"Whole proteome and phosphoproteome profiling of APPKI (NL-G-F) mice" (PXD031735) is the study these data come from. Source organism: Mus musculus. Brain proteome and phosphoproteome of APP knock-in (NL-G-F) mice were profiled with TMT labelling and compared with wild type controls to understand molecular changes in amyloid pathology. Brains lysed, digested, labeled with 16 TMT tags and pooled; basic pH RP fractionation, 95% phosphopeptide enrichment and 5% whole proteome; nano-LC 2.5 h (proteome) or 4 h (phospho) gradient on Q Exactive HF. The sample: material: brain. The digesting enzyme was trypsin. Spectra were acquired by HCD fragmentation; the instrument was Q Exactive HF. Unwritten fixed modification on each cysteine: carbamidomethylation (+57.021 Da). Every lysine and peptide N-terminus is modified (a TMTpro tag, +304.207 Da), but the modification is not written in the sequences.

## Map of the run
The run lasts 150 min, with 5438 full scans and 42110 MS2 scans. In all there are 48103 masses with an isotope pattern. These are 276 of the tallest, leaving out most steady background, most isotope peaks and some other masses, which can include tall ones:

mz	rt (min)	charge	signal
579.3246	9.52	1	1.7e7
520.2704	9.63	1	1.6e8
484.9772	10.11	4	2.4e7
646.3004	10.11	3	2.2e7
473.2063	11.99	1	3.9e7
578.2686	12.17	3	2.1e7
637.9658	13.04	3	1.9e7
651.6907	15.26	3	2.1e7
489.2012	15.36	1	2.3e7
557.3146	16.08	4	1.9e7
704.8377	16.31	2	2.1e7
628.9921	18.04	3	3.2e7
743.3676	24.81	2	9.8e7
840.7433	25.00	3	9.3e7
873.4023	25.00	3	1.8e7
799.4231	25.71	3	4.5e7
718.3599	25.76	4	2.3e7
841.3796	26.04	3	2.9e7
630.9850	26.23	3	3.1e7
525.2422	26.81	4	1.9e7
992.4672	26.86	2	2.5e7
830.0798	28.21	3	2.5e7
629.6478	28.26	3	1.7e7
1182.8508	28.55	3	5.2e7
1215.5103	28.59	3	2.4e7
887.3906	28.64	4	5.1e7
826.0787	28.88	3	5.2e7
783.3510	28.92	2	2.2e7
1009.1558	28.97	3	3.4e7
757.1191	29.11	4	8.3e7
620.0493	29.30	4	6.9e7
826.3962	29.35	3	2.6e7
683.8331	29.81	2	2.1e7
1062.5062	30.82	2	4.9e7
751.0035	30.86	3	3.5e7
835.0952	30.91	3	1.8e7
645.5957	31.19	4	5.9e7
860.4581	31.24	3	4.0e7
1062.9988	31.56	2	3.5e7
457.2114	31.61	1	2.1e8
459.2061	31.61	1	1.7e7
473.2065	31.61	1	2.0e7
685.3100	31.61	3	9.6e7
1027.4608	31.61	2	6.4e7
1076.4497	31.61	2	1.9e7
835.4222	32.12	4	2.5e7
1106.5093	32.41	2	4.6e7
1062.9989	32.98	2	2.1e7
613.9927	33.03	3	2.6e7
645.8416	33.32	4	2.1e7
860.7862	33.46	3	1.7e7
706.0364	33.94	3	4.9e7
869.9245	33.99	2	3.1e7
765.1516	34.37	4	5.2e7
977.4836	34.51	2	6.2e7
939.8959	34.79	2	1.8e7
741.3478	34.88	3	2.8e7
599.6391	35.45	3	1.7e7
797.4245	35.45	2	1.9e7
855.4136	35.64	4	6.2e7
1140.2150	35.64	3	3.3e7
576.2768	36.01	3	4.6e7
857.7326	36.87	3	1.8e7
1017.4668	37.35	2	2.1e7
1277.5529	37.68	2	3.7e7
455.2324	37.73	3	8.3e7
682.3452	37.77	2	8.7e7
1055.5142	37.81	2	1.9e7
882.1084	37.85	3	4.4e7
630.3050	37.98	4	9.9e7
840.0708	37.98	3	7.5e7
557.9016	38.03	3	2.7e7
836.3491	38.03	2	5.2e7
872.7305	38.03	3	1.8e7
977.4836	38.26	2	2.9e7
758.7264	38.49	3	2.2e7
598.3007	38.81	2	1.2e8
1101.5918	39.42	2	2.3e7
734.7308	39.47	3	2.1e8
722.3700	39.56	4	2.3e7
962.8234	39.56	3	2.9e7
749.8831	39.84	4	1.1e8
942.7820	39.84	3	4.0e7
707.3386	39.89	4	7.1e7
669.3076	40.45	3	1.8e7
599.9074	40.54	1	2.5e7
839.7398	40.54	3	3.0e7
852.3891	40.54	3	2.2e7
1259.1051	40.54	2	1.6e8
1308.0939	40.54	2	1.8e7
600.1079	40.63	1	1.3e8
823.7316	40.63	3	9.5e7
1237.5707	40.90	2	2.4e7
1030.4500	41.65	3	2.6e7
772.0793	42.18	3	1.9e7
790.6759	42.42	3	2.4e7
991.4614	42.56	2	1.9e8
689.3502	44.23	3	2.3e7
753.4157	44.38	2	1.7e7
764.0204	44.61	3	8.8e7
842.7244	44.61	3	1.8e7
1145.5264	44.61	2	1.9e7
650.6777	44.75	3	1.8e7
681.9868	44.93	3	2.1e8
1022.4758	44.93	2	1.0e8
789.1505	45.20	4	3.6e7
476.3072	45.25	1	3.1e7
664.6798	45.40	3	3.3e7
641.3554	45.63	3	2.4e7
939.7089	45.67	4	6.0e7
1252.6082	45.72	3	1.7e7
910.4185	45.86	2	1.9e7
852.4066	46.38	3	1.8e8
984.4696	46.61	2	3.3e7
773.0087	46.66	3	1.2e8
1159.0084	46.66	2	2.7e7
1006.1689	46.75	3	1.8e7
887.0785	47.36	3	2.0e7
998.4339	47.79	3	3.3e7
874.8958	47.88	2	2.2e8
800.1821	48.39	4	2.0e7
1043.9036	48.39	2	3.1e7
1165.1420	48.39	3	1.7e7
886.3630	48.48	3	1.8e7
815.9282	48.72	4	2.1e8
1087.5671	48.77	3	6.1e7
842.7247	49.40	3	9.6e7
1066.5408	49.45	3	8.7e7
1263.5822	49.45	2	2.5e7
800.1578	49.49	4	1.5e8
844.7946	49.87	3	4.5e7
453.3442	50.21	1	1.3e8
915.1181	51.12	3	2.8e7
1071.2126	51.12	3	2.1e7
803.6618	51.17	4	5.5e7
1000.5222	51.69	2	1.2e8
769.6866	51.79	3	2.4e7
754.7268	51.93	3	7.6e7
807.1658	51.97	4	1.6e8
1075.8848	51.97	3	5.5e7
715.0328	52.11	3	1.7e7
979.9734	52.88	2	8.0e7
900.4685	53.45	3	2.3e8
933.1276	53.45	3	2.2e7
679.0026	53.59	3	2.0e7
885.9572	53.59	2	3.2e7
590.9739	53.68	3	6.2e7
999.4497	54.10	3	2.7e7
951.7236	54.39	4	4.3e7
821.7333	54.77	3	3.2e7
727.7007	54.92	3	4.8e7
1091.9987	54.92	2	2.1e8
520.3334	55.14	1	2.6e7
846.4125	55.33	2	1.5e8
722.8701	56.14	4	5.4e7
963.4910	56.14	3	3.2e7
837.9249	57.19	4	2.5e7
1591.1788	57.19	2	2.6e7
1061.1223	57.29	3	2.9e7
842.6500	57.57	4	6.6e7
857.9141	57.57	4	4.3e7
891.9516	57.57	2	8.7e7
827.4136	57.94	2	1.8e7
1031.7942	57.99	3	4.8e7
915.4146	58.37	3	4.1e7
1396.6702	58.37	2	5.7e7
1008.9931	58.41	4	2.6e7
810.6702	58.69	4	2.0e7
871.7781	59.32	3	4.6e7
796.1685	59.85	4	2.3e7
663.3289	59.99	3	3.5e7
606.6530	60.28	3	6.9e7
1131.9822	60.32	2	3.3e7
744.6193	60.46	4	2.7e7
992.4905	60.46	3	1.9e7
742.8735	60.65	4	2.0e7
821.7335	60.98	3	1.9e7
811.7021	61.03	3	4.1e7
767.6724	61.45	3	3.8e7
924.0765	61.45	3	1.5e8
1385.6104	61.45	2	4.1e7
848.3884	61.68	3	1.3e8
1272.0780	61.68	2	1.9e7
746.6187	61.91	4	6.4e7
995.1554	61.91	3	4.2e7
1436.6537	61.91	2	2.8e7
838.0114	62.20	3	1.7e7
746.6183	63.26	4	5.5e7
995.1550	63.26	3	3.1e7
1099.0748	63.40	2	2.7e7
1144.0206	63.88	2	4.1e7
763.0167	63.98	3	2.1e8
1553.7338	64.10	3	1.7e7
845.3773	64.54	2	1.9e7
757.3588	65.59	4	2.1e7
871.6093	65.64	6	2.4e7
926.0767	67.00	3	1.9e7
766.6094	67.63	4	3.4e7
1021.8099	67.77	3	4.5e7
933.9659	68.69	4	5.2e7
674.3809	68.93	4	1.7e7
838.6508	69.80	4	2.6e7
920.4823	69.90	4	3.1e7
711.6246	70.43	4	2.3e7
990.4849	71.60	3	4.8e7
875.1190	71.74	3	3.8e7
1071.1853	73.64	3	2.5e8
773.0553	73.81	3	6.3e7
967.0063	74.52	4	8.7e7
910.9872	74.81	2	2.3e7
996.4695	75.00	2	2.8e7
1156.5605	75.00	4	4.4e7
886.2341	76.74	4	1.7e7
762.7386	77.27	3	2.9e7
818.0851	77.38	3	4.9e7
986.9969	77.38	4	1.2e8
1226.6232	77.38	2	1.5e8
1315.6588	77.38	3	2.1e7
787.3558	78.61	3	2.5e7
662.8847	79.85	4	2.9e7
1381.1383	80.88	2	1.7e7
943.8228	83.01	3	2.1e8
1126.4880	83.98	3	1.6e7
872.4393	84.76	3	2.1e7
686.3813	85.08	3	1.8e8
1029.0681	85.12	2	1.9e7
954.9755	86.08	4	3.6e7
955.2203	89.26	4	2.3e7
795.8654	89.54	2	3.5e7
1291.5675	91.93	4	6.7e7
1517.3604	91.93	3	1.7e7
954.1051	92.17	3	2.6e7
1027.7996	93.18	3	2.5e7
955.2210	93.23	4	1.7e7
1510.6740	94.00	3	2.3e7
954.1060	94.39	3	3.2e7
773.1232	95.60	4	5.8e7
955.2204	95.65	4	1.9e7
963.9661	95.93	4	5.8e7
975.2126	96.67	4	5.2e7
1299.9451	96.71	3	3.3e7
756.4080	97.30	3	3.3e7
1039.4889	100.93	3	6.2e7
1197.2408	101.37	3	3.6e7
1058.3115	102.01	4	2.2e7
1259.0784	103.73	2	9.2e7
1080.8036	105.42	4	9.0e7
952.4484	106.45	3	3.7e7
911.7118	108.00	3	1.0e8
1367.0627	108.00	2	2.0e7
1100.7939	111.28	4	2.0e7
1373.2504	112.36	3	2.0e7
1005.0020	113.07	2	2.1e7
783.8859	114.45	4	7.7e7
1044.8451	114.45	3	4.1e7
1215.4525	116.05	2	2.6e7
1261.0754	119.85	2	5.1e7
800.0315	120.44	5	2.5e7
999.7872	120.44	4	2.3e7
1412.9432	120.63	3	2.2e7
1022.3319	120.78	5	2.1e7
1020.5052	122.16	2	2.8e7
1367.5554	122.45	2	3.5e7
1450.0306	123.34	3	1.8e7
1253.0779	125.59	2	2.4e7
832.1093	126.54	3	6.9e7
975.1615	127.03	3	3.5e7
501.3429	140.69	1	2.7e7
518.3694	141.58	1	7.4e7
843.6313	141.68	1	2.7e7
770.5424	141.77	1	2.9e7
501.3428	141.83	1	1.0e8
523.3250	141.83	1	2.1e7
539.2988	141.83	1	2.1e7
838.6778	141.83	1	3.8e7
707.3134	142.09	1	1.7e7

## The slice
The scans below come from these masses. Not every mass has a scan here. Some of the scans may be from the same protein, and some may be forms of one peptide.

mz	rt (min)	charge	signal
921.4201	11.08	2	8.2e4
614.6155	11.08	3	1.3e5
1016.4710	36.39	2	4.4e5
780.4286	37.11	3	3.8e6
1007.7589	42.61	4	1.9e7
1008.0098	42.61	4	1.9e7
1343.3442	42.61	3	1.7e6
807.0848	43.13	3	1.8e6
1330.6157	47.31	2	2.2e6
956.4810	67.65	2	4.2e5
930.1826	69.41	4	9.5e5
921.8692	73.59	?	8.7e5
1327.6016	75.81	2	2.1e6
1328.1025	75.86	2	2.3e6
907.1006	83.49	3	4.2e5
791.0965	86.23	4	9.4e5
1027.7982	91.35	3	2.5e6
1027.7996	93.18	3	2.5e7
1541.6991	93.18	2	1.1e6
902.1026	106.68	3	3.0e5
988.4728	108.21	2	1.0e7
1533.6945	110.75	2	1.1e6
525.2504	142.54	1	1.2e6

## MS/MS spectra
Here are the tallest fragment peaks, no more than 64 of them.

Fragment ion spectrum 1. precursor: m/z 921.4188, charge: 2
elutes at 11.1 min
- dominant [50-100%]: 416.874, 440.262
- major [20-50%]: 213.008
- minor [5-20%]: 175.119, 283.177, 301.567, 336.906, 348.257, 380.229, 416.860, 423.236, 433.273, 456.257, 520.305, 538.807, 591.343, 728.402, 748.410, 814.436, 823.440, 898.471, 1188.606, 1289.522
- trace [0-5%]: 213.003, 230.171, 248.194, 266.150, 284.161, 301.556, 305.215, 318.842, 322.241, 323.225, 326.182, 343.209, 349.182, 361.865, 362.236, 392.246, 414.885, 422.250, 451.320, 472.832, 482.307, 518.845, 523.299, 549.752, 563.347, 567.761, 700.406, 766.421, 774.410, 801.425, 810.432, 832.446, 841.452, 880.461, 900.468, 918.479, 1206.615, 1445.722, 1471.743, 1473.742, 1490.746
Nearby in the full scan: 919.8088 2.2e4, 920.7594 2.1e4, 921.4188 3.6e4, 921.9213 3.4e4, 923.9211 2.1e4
Marked peaks: y1 +R = 175.119, y3 +PA = 343.209, y4 +P = 440.262, b1 +G = 362.236, b2 +A = 433.273, b3 +S = 520.305, b4 +A = 591.343, b5 +H = 728.402, y3-NH3 = 326.182, y4-H2O = 422.250, y4-NH3 = 423.236, y5-H3PO4 = 523.299, y7-H3PO4 = 748.410, b7-H3PO4 = 898.471, a4 = 563.347, a5 = 700.406, internal PPA = 266.150, whole tag = 305.215
Possible identities:
1. GASAHTS[Phospho]PQT[Phospho]PPAR	0.90
2. GASAHT[Phospho]SPQT[Phospho]PPAR	0.05
The site of the modification is ambiguous.

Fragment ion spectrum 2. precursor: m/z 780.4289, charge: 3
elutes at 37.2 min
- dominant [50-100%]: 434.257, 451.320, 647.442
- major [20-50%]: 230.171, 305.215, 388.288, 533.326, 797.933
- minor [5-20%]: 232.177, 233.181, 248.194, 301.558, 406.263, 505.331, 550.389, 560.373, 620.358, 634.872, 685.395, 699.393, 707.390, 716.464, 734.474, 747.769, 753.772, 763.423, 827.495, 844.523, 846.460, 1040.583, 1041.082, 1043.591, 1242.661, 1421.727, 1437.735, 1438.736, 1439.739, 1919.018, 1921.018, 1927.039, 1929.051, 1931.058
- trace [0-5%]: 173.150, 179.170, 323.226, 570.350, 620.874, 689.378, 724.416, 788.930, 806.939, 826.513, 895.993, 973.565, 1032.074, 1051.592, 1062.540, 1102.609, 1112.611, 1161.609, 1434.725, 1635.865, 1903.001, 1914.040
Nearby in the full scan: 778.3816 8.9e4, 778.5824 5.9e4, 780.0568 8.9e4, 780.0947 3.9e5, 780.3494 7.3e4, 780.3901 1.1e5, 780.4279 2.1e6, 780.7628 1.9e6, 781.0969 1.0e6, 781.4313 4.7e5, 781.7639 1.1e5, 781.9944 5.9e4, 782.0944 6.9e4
Marked peaks: y1 +K = 451.320, y2 +V = 550.389, y3 +P = 647.442, b1 +E = 434.257, b2 +V = 533.326, b3 +S = 620.358, b4 +S = 707.390, b5 2+ +K = 570.350, b6 2+ +E = 634.872, b7 2+ +E = 699.393, b8 2+ +Q = 763.423, y4-H3PO4 = 716.464, y5-H3PO4 = 844.523, y6-H3PO4 = 973.565, y7-H3PO4 = 1102.609, b4-H2O = 689.378, b9-H3PO4 2+ = 797.933, b10-H3PO4 2+ = 846.460, b11-H3PO4 2+ = 895.993, a1 = 406.263, a2 = 505.331, p-H3PO4 3+ = 747.769, whole tag = 305.215
Possible identities:
1. EVSSKEEQS[Phospho]PVK	0.99

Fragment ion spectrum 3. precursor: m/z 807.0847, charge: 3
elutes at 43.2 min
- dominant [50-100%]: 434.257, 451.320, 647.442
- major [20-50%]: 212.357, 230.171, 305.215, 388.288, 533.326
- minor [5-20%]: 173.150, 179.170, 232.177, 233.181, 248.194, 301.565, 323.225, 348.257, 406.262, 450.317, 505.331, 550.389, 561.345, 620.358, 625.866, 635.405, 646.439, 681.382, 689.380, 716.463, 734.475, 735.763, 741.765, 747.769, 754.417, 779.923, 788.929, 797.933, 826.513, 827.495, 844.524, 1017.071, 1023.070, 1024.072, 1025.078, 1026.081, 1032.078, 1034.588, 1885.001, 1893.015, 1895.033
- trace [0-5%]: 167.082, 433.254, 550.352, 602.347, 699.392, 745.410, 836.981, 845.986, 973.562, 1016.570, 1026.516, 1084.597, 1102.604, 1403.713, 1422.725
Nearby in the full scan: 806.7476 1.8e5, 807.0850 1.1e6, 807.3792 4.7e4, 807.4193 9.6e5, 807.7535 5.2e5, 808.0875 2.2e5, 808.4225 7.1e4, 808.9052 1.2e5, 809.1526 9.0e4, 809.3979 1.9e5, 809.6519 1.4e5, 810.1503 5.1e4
Against scan 2, the neutral mass is about 79.97 Da heavier. Recurring here: that scan's b1, b2, b3, y1, y2 and y3.
Marked peaks: y1 +K = 451.320, y2 +V = 550.389, y3 +P = 647.442, b1 +E = 434.257, b2 +V = 533.326, b3 +S = 620.358, y4-H3PO4 = 716.463, y5-H3PO4 = 844.524, y6-H3PO4 = 973.562, y7-H3PO4 = 1102.604, b3-H2O = 602.347, b4-H3PO4 = 689.380, b5-H3PO4 2+ = 561.345, b6-H3PO4 2+ = 625.866, b8-H3PO4 2+ = 754.417, a1 = 406.262, a2 = 505.331, whole tag = 305.215
Possible identities:
1. EVSS[Phospho]KEEQS[Phospho]PVK	0.95
2. EVS[Phospho]SKEEQS[Phospho]PVK	0.05
The site of the modification is ambiguous.

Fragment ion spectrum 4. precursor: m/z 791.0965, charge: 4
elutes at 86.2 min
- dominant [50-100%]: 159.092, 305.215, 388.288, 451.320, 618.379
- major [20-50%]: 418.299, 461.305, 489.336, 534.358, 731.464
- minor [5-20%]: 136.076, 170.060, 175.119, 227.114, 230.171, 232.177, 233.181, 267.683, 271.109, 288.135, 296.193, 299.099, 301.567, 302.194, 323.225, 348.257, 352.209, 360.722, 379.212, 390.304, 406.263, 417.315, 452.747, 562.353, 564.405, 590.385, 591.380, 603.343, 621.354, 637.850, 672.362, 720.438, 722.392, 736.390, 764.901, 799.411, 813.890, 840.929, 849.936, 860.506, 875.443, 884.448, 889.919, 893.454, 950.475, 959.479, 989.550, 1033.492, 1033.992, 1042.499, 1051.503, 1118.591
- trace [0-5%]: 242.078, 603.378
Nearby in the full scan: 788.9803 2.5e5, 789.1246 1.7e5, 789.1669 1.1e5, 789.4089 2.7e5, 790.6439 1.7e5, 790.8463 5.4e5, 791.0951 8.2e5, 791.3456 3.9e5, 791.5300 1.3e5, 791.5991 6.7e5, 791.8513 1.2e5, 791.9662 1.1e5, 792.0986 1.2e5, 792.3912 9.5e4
Marked peaks: y1 +K = 451.320, b1 +I = 418.299, b2 +A = 489.336, b3 +E = 618.379, b4 +L = 731.464, b5 +E = 860.506, b6 +E = 989.550, b7 +E = 1118.591, b8 2+ +R = 637.850, b11 2+ +S[Phospho]QG = 813.890, y2-CH4SO = 534.358, y3-CH4SO = 720.438, b9-H3PO4 2+ = 672.362, b10-H3PO4 2+ = 736.390, b11-H3PO4 2+ = 764.901, a1 = 390.304, a3 = 590.385, imm. W = 159.092, whole tag = 305.215
Possible identities:
1. IAELEEERS[Phospho]QGSTS[Phospho]NS[Phospho]DWM[Oxidation]K	0.25
2. IAELEEERS[Phospho]QGST[Phospho]S[Phospho]NSDWM[Oxidation]K	0.15
3. IAELEEERS[Phospho]QGST[Phospho]SNS[Phospho]DWM[Oxidation]K	0.15
4. IAELEEERS[Phospho]QGS[Phospho]TS[Phospho]NSDWM[Oxidation]K	0.15
The site of the modification is ambiguous.

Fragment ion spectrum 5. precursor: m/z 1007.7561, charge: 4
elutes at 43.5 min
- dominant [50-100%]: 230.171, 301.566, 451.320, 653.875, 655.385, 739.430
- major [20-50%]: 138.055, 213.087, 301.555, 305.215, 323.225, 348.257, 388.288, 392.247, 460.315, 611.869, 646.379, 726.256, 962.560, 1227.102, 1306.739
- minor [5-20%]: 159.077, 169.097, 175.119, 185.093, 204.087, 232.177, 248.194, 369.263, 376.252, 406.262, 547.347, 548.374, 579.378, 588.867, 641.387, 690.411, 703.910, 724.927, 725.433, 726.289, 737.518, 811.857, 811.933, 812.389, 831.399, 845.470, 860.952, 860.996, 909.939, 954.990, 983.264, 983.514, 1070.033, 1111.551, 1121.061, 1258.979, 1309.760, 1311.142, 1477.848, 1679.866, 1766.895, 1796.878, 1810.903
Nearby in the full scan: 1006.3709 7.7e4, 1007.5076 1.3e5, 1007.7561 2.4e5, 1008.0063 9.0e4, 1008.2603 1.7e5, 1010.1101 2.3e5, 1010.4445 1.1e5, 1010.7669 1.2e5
Marked peaks: y1 +K = 451.320, y2 +Q = 579.378, y6 = 962.560, y9 +TSR = 1306.739, y9 2+ = 653.875, y19 2+ = 1070.033, b1 +K = 737.518, b1 2+ = 369.263, y3-NH3 = 690.411, y20-H2O 2+ = 1111.551, b3-H3PO4 2+ = 460.315, b5-H3PO4 2+ = 547.347, b6-H3PO4 2+ = 611.869, b7-H3PO4 = 1309.760, b7-H3PO4 2+ = 655.385, b8-H3PO4 2+ = 703.910, b9-H3PO4 = 1477.848, b9-H3PO4 2+ = 739.430, b11-H3PO4 2+ = 845.470, whole tag = 305.215
Possible identities:
1. KLS[Phospho]SSESPAPDTGSSAASGEADTSRPGTQQK picked at isotope +1	0.75
2. KLSSS[Phospho]ESPAPDTGSSAASGEADTSRPGTQQK picked at isotope +1	0.05
3. KLSS[Phospho]SESPAPDTGSSAASGEADTSRPGTQQK picked at isotope +1	0.05
The site of the modification is ambiguous.

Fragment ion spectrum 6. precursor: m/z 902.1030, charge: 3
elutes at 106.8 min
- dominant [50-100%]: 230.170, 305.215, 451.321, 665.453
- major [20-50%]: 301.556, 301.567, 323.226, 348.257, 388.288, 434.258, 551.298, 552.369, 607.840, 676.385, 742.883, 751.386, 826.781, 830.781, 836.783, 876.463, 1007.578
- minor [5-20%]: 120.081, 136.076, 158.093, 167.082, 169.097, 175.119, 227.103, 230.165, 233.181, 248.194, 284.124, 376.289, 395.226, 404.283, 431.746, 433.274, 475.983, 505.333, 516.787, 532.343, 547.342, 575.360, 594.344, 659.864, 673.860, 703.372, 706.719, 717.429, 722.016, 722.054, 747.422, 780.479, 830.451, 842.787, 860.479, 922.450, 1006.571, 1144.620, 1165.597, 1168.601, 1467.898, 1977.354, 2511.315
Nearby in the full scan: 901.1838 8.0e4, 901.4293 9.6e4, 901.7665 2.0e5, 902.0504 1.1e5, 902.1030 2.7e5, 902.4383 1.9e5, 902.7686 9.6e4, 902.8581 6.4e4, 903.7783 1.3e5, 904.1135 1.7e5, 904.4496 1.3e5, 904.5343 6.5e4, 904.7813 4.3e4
Marked peaks: y1 +K = 451.321, y2 +T = 552.369, y3 +L = 665.453, y4 +D = 780.479, y6 +PE = 1006.571, b1 +E = 434.258, b2 +L = 547.342, b3 +E = 676.385, b4 +A = 747.422, b5 +E = 876.463, b6 2+ +R = 516.787, b7-H3PO4 2+ = 551.298, b8-H3PO4 2+ = 607.840, whole tag = 305.215, y6 13C = 1007.578
Possible identities:
1. ELEAERS[Phospho]LMSS[Phospho]PEDLTK picked at isotope +1	0.70
2. ELEAERS[Phospho]LMS[Phospho]SPEDLTK picked at isotope +1	0.25
The site of the modification is ambiguous.

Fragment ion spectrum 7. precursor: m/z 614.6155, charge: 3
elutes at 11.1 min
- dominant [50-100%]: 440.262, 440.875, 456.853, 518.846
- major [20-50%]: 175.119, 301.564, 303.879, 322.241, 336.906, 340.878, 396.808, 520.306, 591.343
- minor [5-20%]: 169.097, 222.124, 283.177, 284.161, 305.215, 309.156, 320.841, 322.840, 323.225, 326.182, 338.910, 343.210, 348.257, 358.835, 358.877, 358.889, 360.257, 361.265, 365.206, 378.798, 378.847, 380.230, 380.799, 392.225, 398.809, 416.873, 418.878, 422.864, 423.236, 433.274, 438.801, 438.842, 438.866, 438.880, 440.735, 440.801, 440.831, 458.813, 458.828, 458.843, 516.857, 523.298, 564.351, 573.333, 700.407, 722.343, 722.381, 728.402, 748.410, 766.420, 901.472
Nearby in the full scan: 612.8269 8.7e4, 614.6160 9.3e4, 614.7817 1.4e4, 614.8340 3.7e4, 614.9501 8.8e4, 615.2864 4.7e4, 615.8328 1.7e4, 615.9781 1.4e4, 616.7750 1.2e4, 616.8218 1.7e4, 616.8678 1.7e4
Same neutral mass as scan 1, in a different charge state and at about the same time. A modification may sit on another residue here, which would move the fragments between the two sites. Recurring here: scan 1's b2, b3, b4, b5, y1, y3 and y4.
Marked peaks: y1 +R = 175.119, y3 +PA = 343.210, y4 +P = 440.262, y7 +PQT = 766.420, b2 +GA = 433.274, b3 +S = 520.306, b4 +A = 591.343, b5 +H = 728.402, y3-NH3 = 326.182, y4-NH3 = 423.236, y5-H2O = 523.298, y7-H2O = 748.410, b4-H2O = 573.333, a5 = 700.407, whole tag = 305.215
Possible identities:
1. GASAHT[Phospho]S[Phospho]PQTPPAR	0.65
2. GASAHTS[Phospho]PQT[Phospho]PPAR	0.25
3. GASAHT[Phospho]SPQT[Phospho]PPAR	0.10
The site of the modification is ambiguous.

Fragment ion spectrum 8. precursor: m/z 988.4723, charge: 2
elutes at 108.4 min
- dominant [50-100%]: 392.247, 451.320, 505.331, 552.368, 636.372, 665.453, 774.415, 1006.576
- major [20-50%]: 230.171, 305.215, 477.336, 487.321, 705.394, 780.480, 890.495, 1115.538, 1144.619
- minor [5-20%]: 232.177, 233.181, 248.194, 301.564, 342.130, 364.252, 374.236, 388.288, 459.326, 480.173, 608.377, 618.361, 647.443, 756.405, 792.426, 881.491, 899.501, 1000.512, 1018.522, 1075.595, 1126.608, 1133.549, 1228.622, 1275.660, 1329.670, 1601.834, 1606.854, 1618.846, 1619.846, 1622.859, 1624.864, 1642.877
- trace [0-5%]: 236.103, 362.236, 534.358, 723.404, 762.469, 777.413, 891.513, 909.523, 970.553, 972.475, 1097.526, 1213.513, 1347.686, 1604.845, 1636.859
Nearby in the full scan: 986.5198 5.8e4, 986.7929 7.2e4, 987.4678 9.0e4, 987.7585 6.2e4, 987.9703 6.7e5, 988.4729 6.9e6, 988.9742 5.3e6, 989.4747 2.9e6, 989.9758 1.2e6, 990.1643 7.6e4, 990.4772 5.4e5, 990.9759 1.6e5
Marked peaks: y1 +K = 451.320, y2 +T = 552.368, y3 +L = 665.453, y4 +D = 780.480, y5 +E = 909.523, y6 +P = 1006.576, b1 +S = 392.247, b2 +L = 505.331, b3 +M = 636.372, y2-H2O = 534.358, y3-H2O = 647.443, y4-H2O = 762.469, y5-H2O = 891.513, y7-H3PO4 = 1075.595, b2-H2O = 487.321, b3-H2O = 618.361, b4-H3PO4 = 705.394, b8-H3PO4 = 1213.513, a1 = 364.252, a2 = 477.336, a3 = 608.377, internal PED = 342.130, whole tag = 305.215
Possible identities:
1. SLMS[Phospho]S[Phospho]PEDLTK	0.99

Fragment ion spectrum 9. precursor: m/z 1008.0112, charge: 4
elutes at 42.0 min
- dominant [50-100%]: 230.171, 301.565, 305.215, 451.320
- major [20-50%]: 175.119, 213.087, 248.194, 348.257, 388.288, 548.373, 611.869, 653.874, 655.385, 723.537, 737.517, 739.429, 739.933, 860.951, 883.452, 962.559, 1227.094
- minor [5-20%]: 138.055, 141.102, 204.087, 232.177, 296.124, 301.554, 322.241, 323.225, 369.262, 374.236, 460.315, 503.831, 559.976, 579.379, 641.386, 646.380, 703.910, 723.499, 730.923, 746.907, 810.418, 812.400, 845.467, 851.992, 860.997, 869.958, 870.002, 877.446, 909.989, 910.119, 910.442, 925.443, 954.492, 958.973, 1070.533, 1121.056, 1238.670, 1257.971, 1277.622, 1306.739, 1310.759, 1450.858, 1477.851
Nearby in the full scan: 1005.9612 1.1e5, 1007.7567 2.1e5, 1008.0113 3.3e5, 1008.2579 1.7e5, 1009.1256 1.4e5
Marked peaks: y1 +K = 451.320, y2 +Q = 579.379, y6 = 962.559, y9 +TSR = 1306.739, y9 2+ = 653.874, y11 2+ +AD = 746.907, y14 2+ +SGE = 883.452, y16 2+ +AA = 954.492, b1 +K = 737.517, b1 2+ = 369.262, b3-H3PO4 2+ = 460.315, b4-H3PO4 2+ = 503.831, b6-H3PO4 2+ = 611.869, b7-H3PO4 2+ = 655.385, b8-H3PO4 2+ = 703.910, b9-H3PO4 = 1477.851, b9-H3PO4 2+ = 739.429, b11-H3PO4 2+ = 845.467, whole tag = 305.215, b9-H3PO4 2+ 13C = 739.933
Possible identities:
1. KLS[Phospho]SSESPAPDTGSSAASGEADTSRPGTQQK picked at isotope +2	0.85
2. KLSS[Phospho]SESPAPDTGSSAASGEADTSRPGTQQK picked at isotope +2	0.10
The site of the modification is ambiguous.

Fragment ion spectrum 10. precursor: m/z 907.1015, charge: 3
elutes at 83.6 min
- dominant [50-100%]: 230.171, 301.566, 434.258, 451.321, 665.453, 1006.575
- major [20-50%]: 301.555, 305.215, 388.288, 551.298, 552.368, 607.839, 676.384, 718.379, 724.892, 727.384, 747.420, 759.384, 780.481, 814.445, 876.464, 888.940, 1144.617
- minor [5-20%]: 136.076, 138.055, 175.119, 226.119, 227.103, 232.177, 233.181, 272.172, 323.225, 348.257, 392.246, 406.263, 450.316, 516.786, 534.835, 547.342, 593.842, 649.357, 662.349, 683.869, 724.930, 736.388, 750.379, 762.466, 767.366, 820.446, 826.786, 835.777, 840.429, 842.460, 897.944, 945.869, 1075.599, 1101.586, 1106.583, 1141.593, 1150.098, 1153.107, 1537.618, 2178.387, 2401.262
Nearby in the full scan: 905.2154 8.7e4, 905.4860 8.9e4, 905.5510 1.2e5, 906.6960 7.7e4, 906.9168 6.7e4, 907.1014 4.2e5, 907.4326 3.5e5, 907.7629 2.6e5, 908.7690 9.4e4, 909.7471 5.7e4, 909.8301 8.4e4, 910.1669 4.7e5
Against scan 8, the neutral mass is about 743.35 Da heavier. Shared peaks include scan 8's y1, y2, y3, y4 and y6.
Marked peaks: y1 +K = 451.321, y2 +T = 552.368, y3 +L = 665.453, y4 +D = 780.481, y6 +PE = 1006.575, b1 +E = 434.258, b2 +L = 547.342, b3 +E = 676.384, b4 +A = 747.420, b5 +E = 876.464, b6 2+ +R = 516.786, y4-H2O = 762.466, y7-H3PO4 = 1075.599, b7-H3PO4 = 1101.586, b7-H3PO4 2+ = 551.298, b8-H3PO4 2+ = 607.839, a1 = 406.263, internal PE = 227.103, whole tag = 305.215
Possible identities:
1. ELEAERS[Phospho]LM[Oxidation]SS[Phospho]PEDLTK	0.90
2. ELEAERS[Phospho]LM[Oxidation]S[Phospho]SPEDLTK	0.10
The site of the modification is ambiguous.

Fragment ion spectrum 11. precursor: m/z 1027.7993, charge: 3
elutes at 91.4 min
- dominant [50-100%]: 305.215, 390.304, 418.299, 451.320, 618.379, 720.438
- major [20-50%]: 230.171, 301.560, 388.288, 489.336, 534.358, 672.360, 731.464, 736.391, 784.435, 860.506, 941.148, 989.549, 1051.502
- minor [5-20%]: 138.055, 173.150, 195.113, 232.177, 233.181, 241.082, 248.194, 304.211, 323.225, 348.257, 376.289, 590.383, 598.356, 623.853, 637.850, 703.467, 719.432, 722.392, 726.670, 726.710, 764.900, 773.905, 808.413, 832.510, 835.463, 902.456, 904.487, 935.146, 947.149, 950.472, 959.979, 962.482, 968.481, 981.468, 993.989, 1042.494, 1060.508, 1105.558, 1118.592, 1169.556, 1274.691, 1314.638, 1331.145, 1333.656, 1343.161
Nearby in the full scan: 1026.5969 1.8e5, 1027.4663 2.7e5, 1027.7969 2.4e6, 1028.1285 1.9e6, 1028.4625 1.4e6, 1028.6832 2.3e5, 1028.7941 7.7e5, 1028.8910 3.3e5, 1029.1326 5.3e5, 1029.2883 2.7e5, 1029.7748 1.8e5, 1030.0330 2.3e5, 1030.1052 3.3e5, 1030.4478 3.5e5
Marked peaks: y1 +K = 451.320, y2 +M[Oxidation] = 598.356, y3 +W = 784.435, b1 +I = 418.299, b2 +A = 489.336, b3 +E = 618.379, b4 +L = 731.464, b5 +E = 860.506, b6 +E = 989.549, b7 +E = 1118.592, b8 +R = 1274.691, b8 2+ = 637.850, y2-CH4SO = 534.358, y3-CH4SO = 720.438, y4-CH4SO = 835.463, y5-H3PO4 = 968.481, y7-H3PO4 = 1169.556, b9-H3PO4 2+ = 672.360, b10-H3PO4 2+ = 736.391, b11-H3PO4 2+ = 764.900, b12-H3PO4 2+ = 808.413, b14-H3PO4 2+ = 902.456, a1 = 390.304, a3 = 590.383, a4 = 703.467, a5 = 832.510, whole tag = 305.215
Possible identities:
1. IAELEEERS[Phospho]QGSTSNS[Phospho]DWM[Oxidation]K	0.90

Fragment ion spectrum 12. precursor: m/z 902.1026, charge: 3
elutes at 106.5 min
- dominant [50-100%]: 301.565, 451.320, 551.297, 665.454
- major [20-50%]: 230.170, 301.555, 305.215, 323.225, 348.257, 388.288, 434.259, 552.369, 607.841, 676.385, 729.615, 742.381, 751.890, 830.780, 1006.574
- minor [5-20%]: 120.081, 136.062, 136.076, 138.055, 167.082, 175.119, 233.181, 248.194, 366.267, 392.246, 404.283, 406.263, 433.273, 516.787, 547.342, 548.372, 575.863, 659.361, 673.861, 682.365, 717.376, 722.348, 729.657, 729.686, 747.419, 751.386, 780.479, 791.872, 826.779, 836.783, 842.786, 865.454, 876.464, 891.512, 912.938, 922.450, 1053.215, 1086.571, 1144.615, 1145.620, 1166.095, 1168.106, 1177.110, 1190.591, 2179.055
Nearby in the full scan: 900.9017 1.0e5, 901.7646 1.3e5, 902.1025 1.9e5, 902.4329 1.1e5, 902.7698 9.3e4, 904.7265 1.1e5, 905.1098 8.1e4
Marked peaks: y1 +K = 451.320, y2 +T = 552.369, y3 +L = 665.454, y4 +D = 780.479, y6 +PE = 1006.574, b1 +E = 434.259, b2 +L = 547.342, b3 +E = 676.385, b4 +A = 747.419, b5 +E = 876.464, b6 2+ +R = 516.787, b9 2+ +S[Phospho]LM = 722.348, y5-H2O = 891.512, b7-H3PO4 2+ = 551.297, b8-H3PO4 2+ = 607.841, a1 = 406.263, whole tag = 305.215
Possible identities:
1. ELEAERS[Phospho]LMSS[Phospho]PEDLTK picked at isotope +1	0.75
2. ELEAERS[Phospho]LMS[Phospho]SPEDLTK picked at isotope +1	0.25
The site of the modification is ambiguous.

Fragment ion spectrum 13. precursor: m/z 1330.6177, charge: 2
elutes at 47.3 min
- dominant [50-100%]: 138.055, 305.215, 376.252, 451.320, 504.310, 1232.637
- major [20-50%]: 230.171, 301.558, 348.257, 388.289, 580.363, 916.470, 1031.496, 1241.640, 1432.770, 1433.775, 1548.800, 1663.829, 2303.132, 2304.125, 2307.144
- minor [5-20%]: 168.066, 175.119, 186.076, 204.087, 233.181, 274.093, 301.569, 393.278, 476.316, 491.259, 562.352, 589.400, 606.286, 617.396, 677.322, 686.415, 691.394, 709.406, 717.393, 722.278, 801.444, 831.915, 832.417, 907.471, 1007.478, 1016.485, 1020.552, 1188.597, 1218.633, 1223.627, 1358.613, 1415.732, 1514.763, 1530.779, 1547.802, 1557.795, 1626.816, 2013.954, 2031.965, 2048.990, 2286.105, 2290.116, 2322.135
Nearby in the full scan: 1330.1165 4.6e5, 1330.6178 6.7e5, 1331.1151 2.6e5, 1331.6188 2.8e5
Marked peaks: y1 +K = 451.320, y2 +E = 580.363, y3 +E = 709.406, b1 +A = 376.252, b2 +Q = 504.310, b3 +I = 617.396, y2-H2O = 562.352, y3-H2O = 691.394, y5-H3PO4 = 907.471, y6-H3PO4 = 1020.552, y9-H3PO4 = 1432.770, y10-H3PO4 = 1547.802, y11-H3PO4 2+ = 831.915, b4-H3PO4 = 686.415, b5-H3PO4 = 801.444, b6-H3PO4 = 916.470, b7-H3PO4 = 1031.496, a1 = 348.257, a2 = 476.316, a3 = 589.400, whole tag = 305.215, y11-H3PO4 2+ 13C = 832.417, y9-H3PO4 13C = 1433.775, y10-H3PO4 13C = 1548.800
Possible identities:
1. AQIS[Phospho]DDDRQQLS[Phospho]EEEK picked at isotope +1	0.98

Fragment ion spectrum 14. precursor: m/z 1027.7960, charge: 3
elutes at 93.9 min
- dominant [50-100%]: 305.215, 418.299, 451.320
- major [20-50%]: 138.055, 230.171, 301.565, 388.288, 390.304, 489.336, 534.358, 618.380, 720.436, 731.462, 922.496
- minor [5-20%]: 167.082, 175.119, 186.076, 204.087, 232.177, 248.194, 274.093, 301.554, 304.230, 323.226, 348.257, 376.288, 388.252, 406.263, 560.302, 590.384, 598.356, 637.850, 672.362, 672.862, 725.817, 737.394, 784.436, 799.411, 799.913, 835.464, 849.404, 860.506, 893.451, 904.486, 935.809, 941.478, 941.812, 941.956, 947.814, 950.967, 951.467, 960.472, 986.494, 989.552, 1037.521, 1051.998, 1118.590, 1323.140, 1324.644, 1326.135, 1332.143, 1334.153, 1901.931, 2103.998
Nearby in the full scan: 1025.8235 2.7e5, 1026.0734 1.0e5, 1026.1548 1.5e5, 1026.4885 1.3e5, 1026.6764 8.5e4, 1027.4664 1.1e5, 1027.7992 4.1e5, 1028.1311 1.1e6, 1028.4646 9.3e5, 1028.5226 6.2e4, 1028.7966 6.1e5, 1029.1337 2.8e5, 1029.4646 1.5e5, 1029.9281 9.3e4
Marked peaks: y1 +K = 451.320, y2 +M[Oxidation] = 598.356, y3 +W = 784.436, y5 +SD = 986.494, b1 +I = 418.299, b2 +A = 489.336, b3 +E = 618.380, b4 +L = 731.462, b5 +E = 860.506, b6 +E = 989.552, b7 +E = 1118.590, b8 2+ +R = 637.850, y2-CH4SO = 534.358, y3-CH4SO = 720.436, y4-CH4SO = 835.464, y5-CH4SO = 922.496, b9-H3PO4 2+ = 672.362, a1 = 390.304, a3 = 590.384, whole tag = 305.215, b9-H3PO4 2+ 13C = 672.862
Possible identities:
1. IAELEEERS[Phospho]QGSTS[Phospho]NSDWM[Oxidation]K	0.35
2. IAELEEERS[Phospho]QGS[Phospho]TSNSDWM[Oxidation]K	0.25
3. IAELEEERS[Phospho]QGST[Phospho]SNSDWM[Oxidation]K	0.20
4. IAELEEERSQGS[Phospho]TS[Phospho]NSDWM[Oxidation]K	0.05
The site of the modification is ambiguous.

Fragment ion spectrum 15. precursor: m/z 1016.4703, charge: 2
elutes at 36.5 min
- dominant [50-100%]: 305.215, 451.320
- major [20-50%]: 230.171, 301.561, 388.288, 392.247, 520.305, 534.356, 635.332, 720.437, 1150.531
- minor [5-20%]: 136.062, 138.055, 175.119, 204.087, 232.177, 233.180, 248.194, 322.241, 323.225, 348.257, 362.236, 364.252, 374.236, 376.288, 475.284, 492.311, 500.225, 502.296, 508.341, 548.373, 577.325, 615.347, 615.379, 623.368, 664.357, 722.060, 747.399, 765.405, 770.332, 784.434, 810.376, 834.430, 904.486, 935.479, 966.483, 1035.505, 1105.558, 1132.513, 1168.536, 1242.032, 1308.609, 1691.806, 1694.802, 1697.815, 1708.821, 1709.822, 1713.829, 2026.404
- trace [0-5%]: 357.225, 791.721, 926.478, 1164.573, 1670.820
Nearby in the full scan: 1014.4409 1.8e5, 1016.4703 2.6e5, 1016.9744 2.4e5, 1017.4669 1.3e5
Marked peaks: y1 +K = 451.320, y3 +WM[Oxidation] = 784.434, b1 +S = 392.247, b2 +Q = 520.305, b3 +G = 577.325, b4 +S = 664.357, b5 +T = 765.405, b7 +SN = 966.483, y2-CH4SO = 534.356, y3-CH4SO = 720.437, b2-H2O = 502.296, b5-H2O = 747.399, b6-H2O = 834.430, b8-H3PO4 = 1035.505, b9-H3PO4 = 1150.531, a1 = 364.252, a2 = 492.311, whole tag = 305.215
Possible identities:
1. SQGSTSNS[Phospho]DWM[Oxidation]K	0.90
2. SQGSTS[Phospho]NSDWM[Oxidation]K	0.05
The site of the modification is ambiguous.

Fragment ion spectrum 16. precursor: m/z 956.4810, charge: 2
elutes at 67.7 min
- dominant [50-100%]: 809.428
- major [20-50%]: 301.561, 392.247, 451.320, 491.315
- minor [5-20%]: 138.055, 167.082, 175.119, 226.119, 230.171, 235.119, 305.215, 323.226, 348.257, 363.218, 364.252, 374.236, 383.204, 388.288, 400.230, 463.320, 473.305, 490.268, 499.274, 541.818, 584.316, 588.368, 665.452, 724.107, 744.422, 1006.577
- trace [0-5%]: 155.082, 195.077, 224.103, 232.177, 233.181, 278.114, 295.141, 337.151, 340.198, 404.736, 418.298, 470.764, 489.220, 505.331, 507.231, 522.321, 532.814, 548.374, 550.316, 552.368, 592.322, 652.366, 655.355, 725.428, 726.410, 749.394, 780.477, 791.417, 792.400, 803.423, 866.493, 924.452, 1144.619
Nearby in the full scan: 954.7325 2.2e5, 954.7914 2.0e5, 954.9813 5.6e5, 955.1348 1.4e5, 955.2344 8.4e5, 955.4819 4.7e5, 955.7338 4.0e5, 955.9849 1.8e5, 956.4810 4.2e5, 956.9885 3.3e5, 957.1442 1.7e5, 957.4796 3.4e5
Relative to scan 8, the neutral mass is about 63.98 Da lighter. Recurring here: scan 8's b1, b2, y1, y2, y3, y4 and y6.
Marked peaks: y1 +K = 451.320, y2 +T = 552.368, y3 +L = 665.452, y4 +D = 780.477, y6 +PE = 1006.577, b1 +S = 392.247, b2 +L = 505.331, b3 +M[Oxidation] = 652.366, b3-CH4SO = 588.368, a1 = 364.252, whole tag = 305.215
Possible identities:
1. SLM[Oxidation]SS[Phospho]PEDLTK	0.55
2. SLM[Oxidation]S[Phospho]SPEDLTK	0.30
The site of the modification is ambiguous.

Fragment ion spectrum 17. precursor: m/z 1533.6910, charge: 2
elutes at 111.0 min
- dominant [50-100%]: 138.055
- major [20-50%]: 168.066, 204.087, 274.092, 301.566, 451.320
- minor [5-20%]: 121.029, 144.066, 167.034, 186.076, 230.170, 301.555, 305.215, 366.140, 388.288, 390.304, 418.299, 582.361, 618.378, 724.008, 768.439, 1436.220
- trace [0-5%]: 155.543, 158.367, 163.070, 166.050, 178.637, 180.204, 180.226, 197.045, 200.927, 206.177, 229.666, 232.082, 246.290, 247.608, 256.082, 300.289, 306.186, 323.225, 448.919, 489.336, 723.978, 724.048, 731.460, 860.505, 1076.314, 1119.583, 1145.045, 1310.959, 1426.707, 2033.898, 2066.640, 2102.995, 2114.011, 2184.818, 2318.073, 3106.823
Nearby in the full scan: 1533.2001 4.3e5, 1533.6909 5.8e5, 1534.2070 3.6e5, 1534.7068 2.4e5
Marked peaks: y1 +K = 451.320, y2 +M = 582.361, y3 +W = 768.439, b1 +I = 418.299, b2 +A = 489.336, b3 +E = 618.378, b4 +L = 731.460, b5 +E = 860.505, a1 = 390.304, whole tag = 305.215
Possible identities:
1. IAELEEERS[Phospho]QGSTSNS[Phospho]DWMK picked at isotope +1	0.15
2. IAELEEERSQGS[Phospho]TSNS[Phospho]DWMK picked at isotope +1	0.10
3. IAELEEERS[Phospho]QGSTS[Phospho]NSDWMK picked at isotope +1	0.10
4. IAELEEERS[Phospho]QGS[Phospho]TSNSDWMK picked at isotope +1	0.10
The site of the modification is ambiguous.

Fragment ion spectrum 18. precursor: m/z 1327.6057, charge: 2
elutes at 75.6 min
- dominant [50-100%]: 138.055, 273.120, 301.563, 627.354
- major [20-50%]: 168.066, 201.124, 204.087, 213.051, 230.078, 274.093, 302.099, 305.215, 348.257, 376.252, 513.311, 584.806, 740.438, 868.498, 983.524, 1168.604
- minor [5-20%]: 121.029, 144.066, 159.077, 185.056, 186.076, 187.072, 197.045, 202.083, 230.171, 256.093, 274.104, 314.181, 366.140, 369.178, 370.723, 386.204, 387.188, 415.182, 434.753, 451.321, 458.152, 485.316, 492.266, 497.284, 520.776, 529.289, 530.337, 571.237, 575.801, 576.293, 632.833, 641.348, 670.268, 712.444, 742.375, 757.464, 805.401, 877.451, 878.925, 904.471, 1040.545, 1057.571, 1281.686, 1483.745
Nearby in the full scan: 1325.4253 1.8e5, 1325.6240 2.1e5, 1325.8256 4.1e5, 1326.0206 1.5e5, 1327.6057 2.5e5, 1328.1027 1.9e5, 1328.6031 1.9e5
Marked peaks: b1 +A = 376.252, b2 +H = 513.311, b3 +N = 627.354, b4 +L = 740.438, b5 +Q = 868.498, b6 +D = 983.524, b7 +G = 1040.545, b8 +Q = 1168.604, b9 +L = 1281.686, b11 +SD = 1483.745, b11 2+ = 742.375, b14 2+ +TGD = 878.925, y2-H3PO4 = 202.083, y3-H3PO4 = 273.120, y4-H3PO4 = 386.204, a1 = 348.257, a2 = 485.316, a4 = 712.444, internal DTG-H2O = 256.093, internal DTG = 274.104, internal GED = 302.099, internal TGDL = 387.188, internal DLGE = 415.182, whole tag = 305.215
Possible identities:
1. AHNLQDGQLSDTGDLGEDIAS[Phospho]N	0.98

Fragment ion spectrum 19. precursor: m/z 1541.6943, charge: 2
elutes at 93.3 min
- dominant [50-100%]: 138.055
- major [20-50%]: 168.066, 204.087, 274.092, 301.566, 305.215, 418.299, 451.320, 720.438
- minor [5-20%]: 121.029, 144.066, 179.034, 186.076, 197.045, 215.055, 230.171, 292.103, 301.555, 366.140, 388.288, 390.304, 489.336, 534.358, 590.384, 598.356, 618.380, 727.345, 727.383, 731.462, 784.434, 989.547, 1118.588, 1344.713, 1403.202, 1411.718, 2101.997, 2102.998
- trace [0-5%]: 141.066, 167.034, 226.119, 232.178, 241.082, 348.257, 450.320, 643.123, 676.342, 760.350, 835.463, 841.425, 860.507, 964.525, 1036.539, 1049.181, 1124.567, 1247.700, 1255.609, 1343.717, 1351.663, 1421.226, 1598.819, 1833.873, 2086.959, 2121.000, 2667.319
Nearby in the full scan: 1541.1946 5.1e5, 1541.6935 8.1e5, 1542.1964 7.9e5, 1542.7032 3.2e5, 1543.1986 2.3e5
Marked peaks: y1 +K = 451.320, y2 +M[Oxidation] = 598.356, y3 +W = 784.434, b1 +I = 418.299, b2 +A = 489.336, b3 +E = 618.380, b4 +L = 731.462, b5 +E = 860.507, b6 +E = 989.547, b7 +E = 1118.588, y2-CH4SO = 534.358, y3-CH4SO = 720.438, y4-CH4SO = 835.463, b9-H3PO4 = 1343.717, a1 = 390.304, a3 = 590.384, whole tag = 305.215, b9-H3PO4 13C = 1344.713
Possible identities:
1. IAELEEERS[Phospho]QGSTSNS[Phospho]DWM[Oxidation]K picked at isotope +1	0.25
2. IAELEEERS[Phospho]QGSTS[Phospho]NSDWM[Oxidation]K picked at isotope +1	0.15
3. IAELEEERS[Phospho]QGS[Phospho]TSNSDWM[Oxidation]K picked at isotope +1	0.15
4. IAELEEERS[Phospho]QGST[Phospho]SNSDWM[Oxidation]K picked at isotope +1	0.10
The site of the modification is ambiguous.

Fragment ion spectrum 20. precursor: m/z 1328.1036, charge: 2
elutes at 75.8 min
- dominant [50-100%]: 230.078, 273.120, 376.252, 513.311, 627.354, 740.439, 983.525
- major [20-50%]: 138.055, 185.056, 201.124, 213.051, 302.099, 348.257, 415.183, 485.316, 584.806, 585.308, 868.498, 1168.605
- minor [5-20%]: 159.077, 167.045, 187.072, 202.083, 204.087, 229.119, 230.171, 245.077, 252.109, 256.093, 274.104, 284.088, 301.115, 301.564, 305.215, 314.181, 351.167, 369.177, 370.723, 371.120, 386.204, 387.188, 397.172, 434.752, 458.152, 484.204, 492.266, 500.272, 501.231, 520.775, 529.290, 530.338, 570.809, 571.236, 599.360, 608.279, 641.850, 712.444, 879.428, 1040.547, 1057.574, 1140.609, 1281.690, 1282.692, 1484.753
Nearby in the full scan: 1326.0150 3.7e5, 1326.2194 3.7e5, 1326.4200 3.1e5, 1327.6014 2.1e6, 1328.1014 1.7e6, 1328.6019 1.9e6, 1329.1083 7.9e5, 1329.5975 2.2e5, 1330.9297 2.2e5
Marked peaks: b1 +A = 376.252, b2 +H = 513.311, b3 +N = 627.354, b4 +L = 740.439, b5 +Q = 868.498, b6 +D = 983.525, b7 +G = 1040.547, b8 +Q = 1168.605, b9 +L = 1281.690, y2-H3PO4 = 202.083, y3-H3PO4 = 273.120, y4-H3PO4 = 386.204, y5-H3PO4 = 501.231, a1 = 348.257, a2 = 485.316, a3 = 599.360, a4 = 712.444, a8 = 1140.609, internal TG = 159.077, internal GE = 187.072, internal LS = 201.124, internal DL = 229.119, internal ED = 245.077, internal HN = 252.109, internal DTG-H2O = 256.093, internal DTG = 274.104, internal GED-H2O = 284.088, internal QDG = 301.115, internal GED = 302.099, internal TGDL = 387.188, internal DLGE = 415.183, whole tag = 305.215, b9 13C = 1282.692
Possible identities:
1. AHNLQDGQLSDTGDLGEDIAS[Phospho]N picked at isotope +1	0.85
2. AHNLQDGQLSDT[Phospho]GDLGEDIASN picked at isotope +1	0.05
3. AHNLQDGQLS[Phospho]DTGDLGEDIASN picked at isotope +1	0.05
The site of the modification is ambiguous.

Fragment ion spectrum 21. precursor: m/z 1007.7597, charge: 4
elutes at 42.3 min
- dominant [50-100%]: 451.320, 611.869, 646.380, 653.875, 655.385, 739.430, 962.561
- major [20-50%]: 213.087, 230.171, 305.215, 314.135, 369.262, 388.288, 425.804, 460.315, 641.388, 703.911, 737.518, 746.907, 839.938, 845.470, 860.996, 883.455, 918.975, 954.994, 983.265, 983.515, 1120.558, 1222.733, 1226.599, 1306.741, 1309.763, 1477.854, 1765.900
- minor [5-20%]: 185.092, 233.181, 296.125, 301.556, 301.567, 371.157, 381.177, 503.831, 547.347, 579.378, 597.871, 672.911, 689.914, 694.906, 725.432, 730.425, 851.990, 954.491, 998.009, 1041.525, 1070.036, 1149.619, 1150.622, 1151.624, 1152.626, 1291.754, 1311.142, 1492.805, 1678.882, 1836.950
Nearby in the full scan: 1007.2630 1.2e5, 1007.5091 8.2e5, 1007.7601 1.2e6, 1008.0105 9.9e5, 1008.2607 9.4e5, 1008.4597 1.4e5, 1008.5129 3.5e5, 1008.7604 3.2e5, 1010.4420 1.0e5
Marked peaks: y1 +K = 451.320, y2 +Q = 579.378, y6 = 962.561, y9 +TSR = 1306.741, y9 2+ = 653.875, y11 +AD = 1492.805, y11 2+ = 746.907, y13 +GE = 1678.882, y13 2+ = 839.938, y14 +S = 1765.900, y14 2+ = 883.455, y15 +A = 1836.950, y15 2+ = 918.975, y16 2+ +A = 954.491, y17 2+ +S = 998.009, y18 2+ +S = 1041.525, y19 2+ +G = 1070.036, y20 2+ +T = 1120.558, y22 2+ +PD = 1226.599, b1 +K = 737.518, b1 2+ = 369.262, b2 2+ +L = 425.804, b3-H3PO4 2+ = 460.315, b4-H3PO4 2+ = 503.831, b5-H3PO4 2+ = 547.347, b6-H3PO4 = 1222.733, b6-H3PO4 2+ = 611.869, b7-H3PO4 = 1309.763, b7-H3PO4 2+ = 655.385, b8-H3PO4 2+ = 703.911, b9-H3PO4 = 1477.854, b9-H3PO4 2+ = 739.430, b11-H3PO4 2+ = 845.470, internal SP = 185.092, internal PD = 213.087, internal ESP-H2O = 296.125, internal ESP = 314.135, internal PDTG = 371.157, internal PAPD = 381.177, whole tag = 305.215, y16 2+ 13C = 954.994
Possible identities:
1. KLS[Phospho]SSESPAPDTGSSAASGEADTSRPGTQQK picked at isotope +1	0.80
2. KLSS[Phospho]SESPAPDTGSSAASGEADTSRPGTQQK picked at isotope +1	0.15
The site of the modification is ambiguous.

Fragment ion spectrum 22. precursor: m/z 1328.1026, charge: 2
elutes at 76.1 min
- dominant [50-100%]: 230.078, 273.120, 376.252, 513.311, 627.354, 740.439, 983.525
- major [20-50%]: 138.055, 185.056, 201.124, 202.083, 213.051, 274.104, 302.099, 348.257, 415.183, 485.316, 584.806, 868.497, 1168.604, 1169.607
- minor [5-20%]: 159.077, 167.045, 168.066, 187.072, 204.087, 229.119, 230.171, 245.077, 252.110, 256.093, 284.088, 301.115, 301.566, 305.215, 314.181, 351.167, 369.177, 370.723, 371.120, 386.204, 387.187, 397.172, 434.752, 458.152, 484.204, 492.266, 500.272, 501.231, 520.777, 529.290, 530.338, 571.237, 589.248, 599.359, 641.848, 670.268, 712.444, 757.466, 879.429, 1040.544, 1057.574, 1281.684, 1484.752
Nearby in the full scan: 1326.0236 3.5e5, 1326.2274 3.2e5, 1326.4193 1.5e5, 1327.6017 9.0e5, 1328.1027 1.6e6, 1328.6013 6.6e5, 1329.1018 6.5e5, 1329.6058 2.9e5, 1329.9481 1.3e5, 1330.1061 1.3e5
Marked peaks: b1 +A = 376.252, b2 +H = 513.311, b3 +N = 627.354, b4 +L = 740.439, b5 +Q = 868.497, b6 +D = 983.525, b7 +G = 1040.544, b8 +Q = 1168.604, b9 +L = 1281.684, y2-H3PO4 = 202.083, y3-H3PO4 = 273.120, y4-H3PO4 = 386.204, y5-H3PO4 = 501.231, a1 = 348.257, a2 = 485.316, a3 = 599.359, a4 = 712.444, internal TG = 159.077, internal GE = 187.072, internal LS = 201.124, internal DL = 229.119, internal ED = 245.077, internal HN = 252.110, internal DTG-H2O = 256.093, internal DTG = 274.104, internal GED-H2O = 284.088, internal QDG = 301.115, internal GED = 302.099, internal TGDL = 387.187, internal DLGE = 415.183, whole tag = 305.215, b8 13C = 1169.607
Possible identities:
1. AHNLQDGQLSDTGDLGEDIAS[Phospho]N picked at isotope +1	0.85
2. AHNLQDGQLSDT[Phospho]GDLGEDIASN picked at isotope +1	0.05
3. AHNLQDGQLS[Phospho]DTGDLGEDIASN picked at isotope +1	0.05
The site of the modification is ambiguous.

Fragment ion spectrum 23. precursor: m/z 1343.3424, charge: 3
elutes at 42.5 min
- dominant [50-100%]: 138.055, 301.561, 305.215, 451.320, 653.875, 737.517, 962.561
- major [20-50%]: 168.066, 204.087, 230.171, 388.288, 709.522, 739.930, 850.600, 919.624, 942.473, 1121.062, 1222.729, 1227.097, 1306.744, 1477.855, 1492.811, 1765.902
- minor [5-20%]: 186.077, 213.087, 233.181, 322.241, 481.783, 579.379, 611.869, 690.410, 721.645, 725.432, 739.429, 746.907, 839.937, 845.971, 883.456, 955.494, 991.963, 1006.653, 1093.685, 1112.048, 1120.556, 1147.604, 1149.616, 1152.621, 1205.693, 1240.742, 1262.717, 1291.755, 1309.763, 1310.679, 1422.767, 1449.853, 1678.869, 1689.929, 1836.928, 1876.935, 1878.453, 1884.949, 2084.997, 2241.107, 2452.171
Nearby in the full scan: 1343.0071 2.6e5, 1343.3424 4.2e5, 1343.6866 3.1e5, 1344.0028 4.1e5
Marked peaks: y1 +K = 451.320, y2 +Q = 579.379, y6 = 962.561, y6 2+ = 481.783, y8 +SR = 1205.693, y9 +T = 1306.744, y9 2+ = 653.875, y11 +AD = 1492.811, y11 2+ = 746.907, y13 +GE = 1678.869, y13 2+ = 839.937, y14 +S = 1765.902, y14 2+ = 883.456, y15 +A = 1836.928, y20 2+ = 1120.556, y22 +PD = 2452.171, b1 +K = 737.517, b2 +L = 850.600, b6 = 1240.742, y3-NH3 = 690.410, y20-NH3 2+ = 1112.048, b3-H2O = 919.624, b4-H2O = 1006.653, b5-H2O = 1093.685, b6-H2O = 1222.729, b6-H2O 2+ = 611.869, b7-H3PO4 = 1309.763, b9-H3PO4 = 1477.855, b9-H3PO4 2+ = 739.429, b11-H3PO4 = 1689.929, a1 = 709.522, internal PD = 213.087, whole tag = 305.215, b9-H3PO4 2+ 13C = 739.930, y20 2+ 13C = 1121.062
Possible identities:
1. KLSSSES[Phospho]PAPDTGSSAASGEADTSRPGTQQK picked at isotope +1	0.75
2. KLSSS[Phospho]ESPAPDTGSSAASGEADTSRPGTQQK picked at isotope +1	0.10
3. KLS[Phospho]SSESPAPDTGSSAASGEADTSRPGTQQK picked at isotope +1	0.05
4. KLSS[Phospho]SESPAPDTGSSAASGEADTSRPGTQQK picked at isotope +1	0.05
The site of the modification is ambiguous.

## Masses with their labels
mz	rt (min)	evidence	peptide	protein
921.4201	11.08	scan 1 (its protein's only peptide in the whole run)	GASAHTS[Phospho]PQT[Phospho]PPAR (site uncertain)	Garnl3 (rests on one peptide)
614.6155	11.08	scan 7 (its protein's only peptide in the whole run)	GASAHT[Phospho]S[Phospho]PQTPPAR (site uncertain)	Garnl3 (rests on one peptide)
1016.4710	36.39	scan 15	SQGSTSNS[Phospho]DWM[Oxidation]K (site uncertain)	Map1b
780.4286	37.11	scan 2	EVSSKEEQS[Phospho]PVK	Map1b
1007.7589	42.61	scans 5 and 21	KLS[Phospho]SSESPAPDTGSSAASGEADTSRPGTQQK picked at isotope +1 (site uncertain)	Kif21a
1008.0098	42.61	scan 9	KLS[Phospho]SSESPAPDTGSSAASGEADTSRPGTQQK picked at isotope +2 (site uncertain)	Kif21a
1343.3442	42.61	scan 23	KLSSSES[Phospho]PAPDTGSSAASGEADTSRPGTQQK picked at isotope +1 (site uncertain)	Kif21a
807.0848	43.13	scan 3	EVSS[Phospho]KEEQS[Phospho]PVK (site uncertain)	Map1b
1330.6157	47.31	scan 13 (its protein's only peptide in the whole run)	AQIS[Phospho]DDDRQQLS[Phospho]EEEK picked at isotope +1	Leo1 (rests on one peptide)
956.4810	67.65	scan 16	SLM[Oxidation]SS[Phospho]PEDLTK (site uncertain)	Map1b
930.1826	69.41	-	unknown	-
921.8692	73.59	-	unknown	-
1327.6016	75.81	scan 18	AHNLQDGQLSDTGDLGEDIAS[Phospho]N	Kif21a
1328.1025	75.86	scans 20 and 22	AHNLQDGQLSDTGDLGEDIAS[Phospho]N picked at isotope +1 (site uncertain)	Kif21a
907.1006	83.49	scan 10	ELEAERS[Phospho]LM[Oxidation]SS[Phospho]PEDLTK (site uncertain)	Map1b
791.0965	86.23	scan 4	IAELEEERS[Phospho]QGSTS[Phospho]NS[Phospho]DWM[Oxidation]K (only a guess)	Map1b, if the peptide is right
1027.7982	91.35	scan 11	IAELEEERS[Phospho]QGSTSNS[Phospho]DWM[Oxidation]K	Map1b
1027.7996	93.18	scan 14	IAELEEERS[Phospho]QGSTS[Phospho]NSDWM[Oxidation]K (site uncertain)	Map1b
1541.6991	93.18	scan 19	IAELEEERS[Phospho]QGSTSNS[Phospho]DWM[Oxidation]K picked at isotope +1 (only a guess)	Map1b, if the peptide is right
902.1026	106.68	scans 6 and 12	ELEAERS[Phospho]LMSS[Phospho]PEDLTK picked at isotope +1 (site uncertain)	Map1b
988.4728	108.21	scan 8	SLMS[Phospho]S[Phospho]PEDLTK	Map1b
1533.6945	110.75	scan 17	IAELEEERS[Phospho]QGSTSNS[Phospho]DWMK picked at isotope +1 (only a guess)	Map1b, if the peptide is right
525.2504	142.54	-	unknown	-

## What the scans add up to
- Scans 2, 3, 6, 8, 10, 11, 12, 14, 15 and 16: 5 peptides of Microtubule-associated protein 1B (Map1b, P14873). These scans cover residues 328-347, 606-617 and 819-835 of its 2464 residues. Scans 4, 17 and 19 may belong here too.
- Scans 5, 9, 18, 20, 21, 22 and 23: 2 peptides of Kinesin-like protein KIF21A (Kif21a, Q9QXL2). These scans cover residues 853-883 and 1651-1672 of its 1672 residues.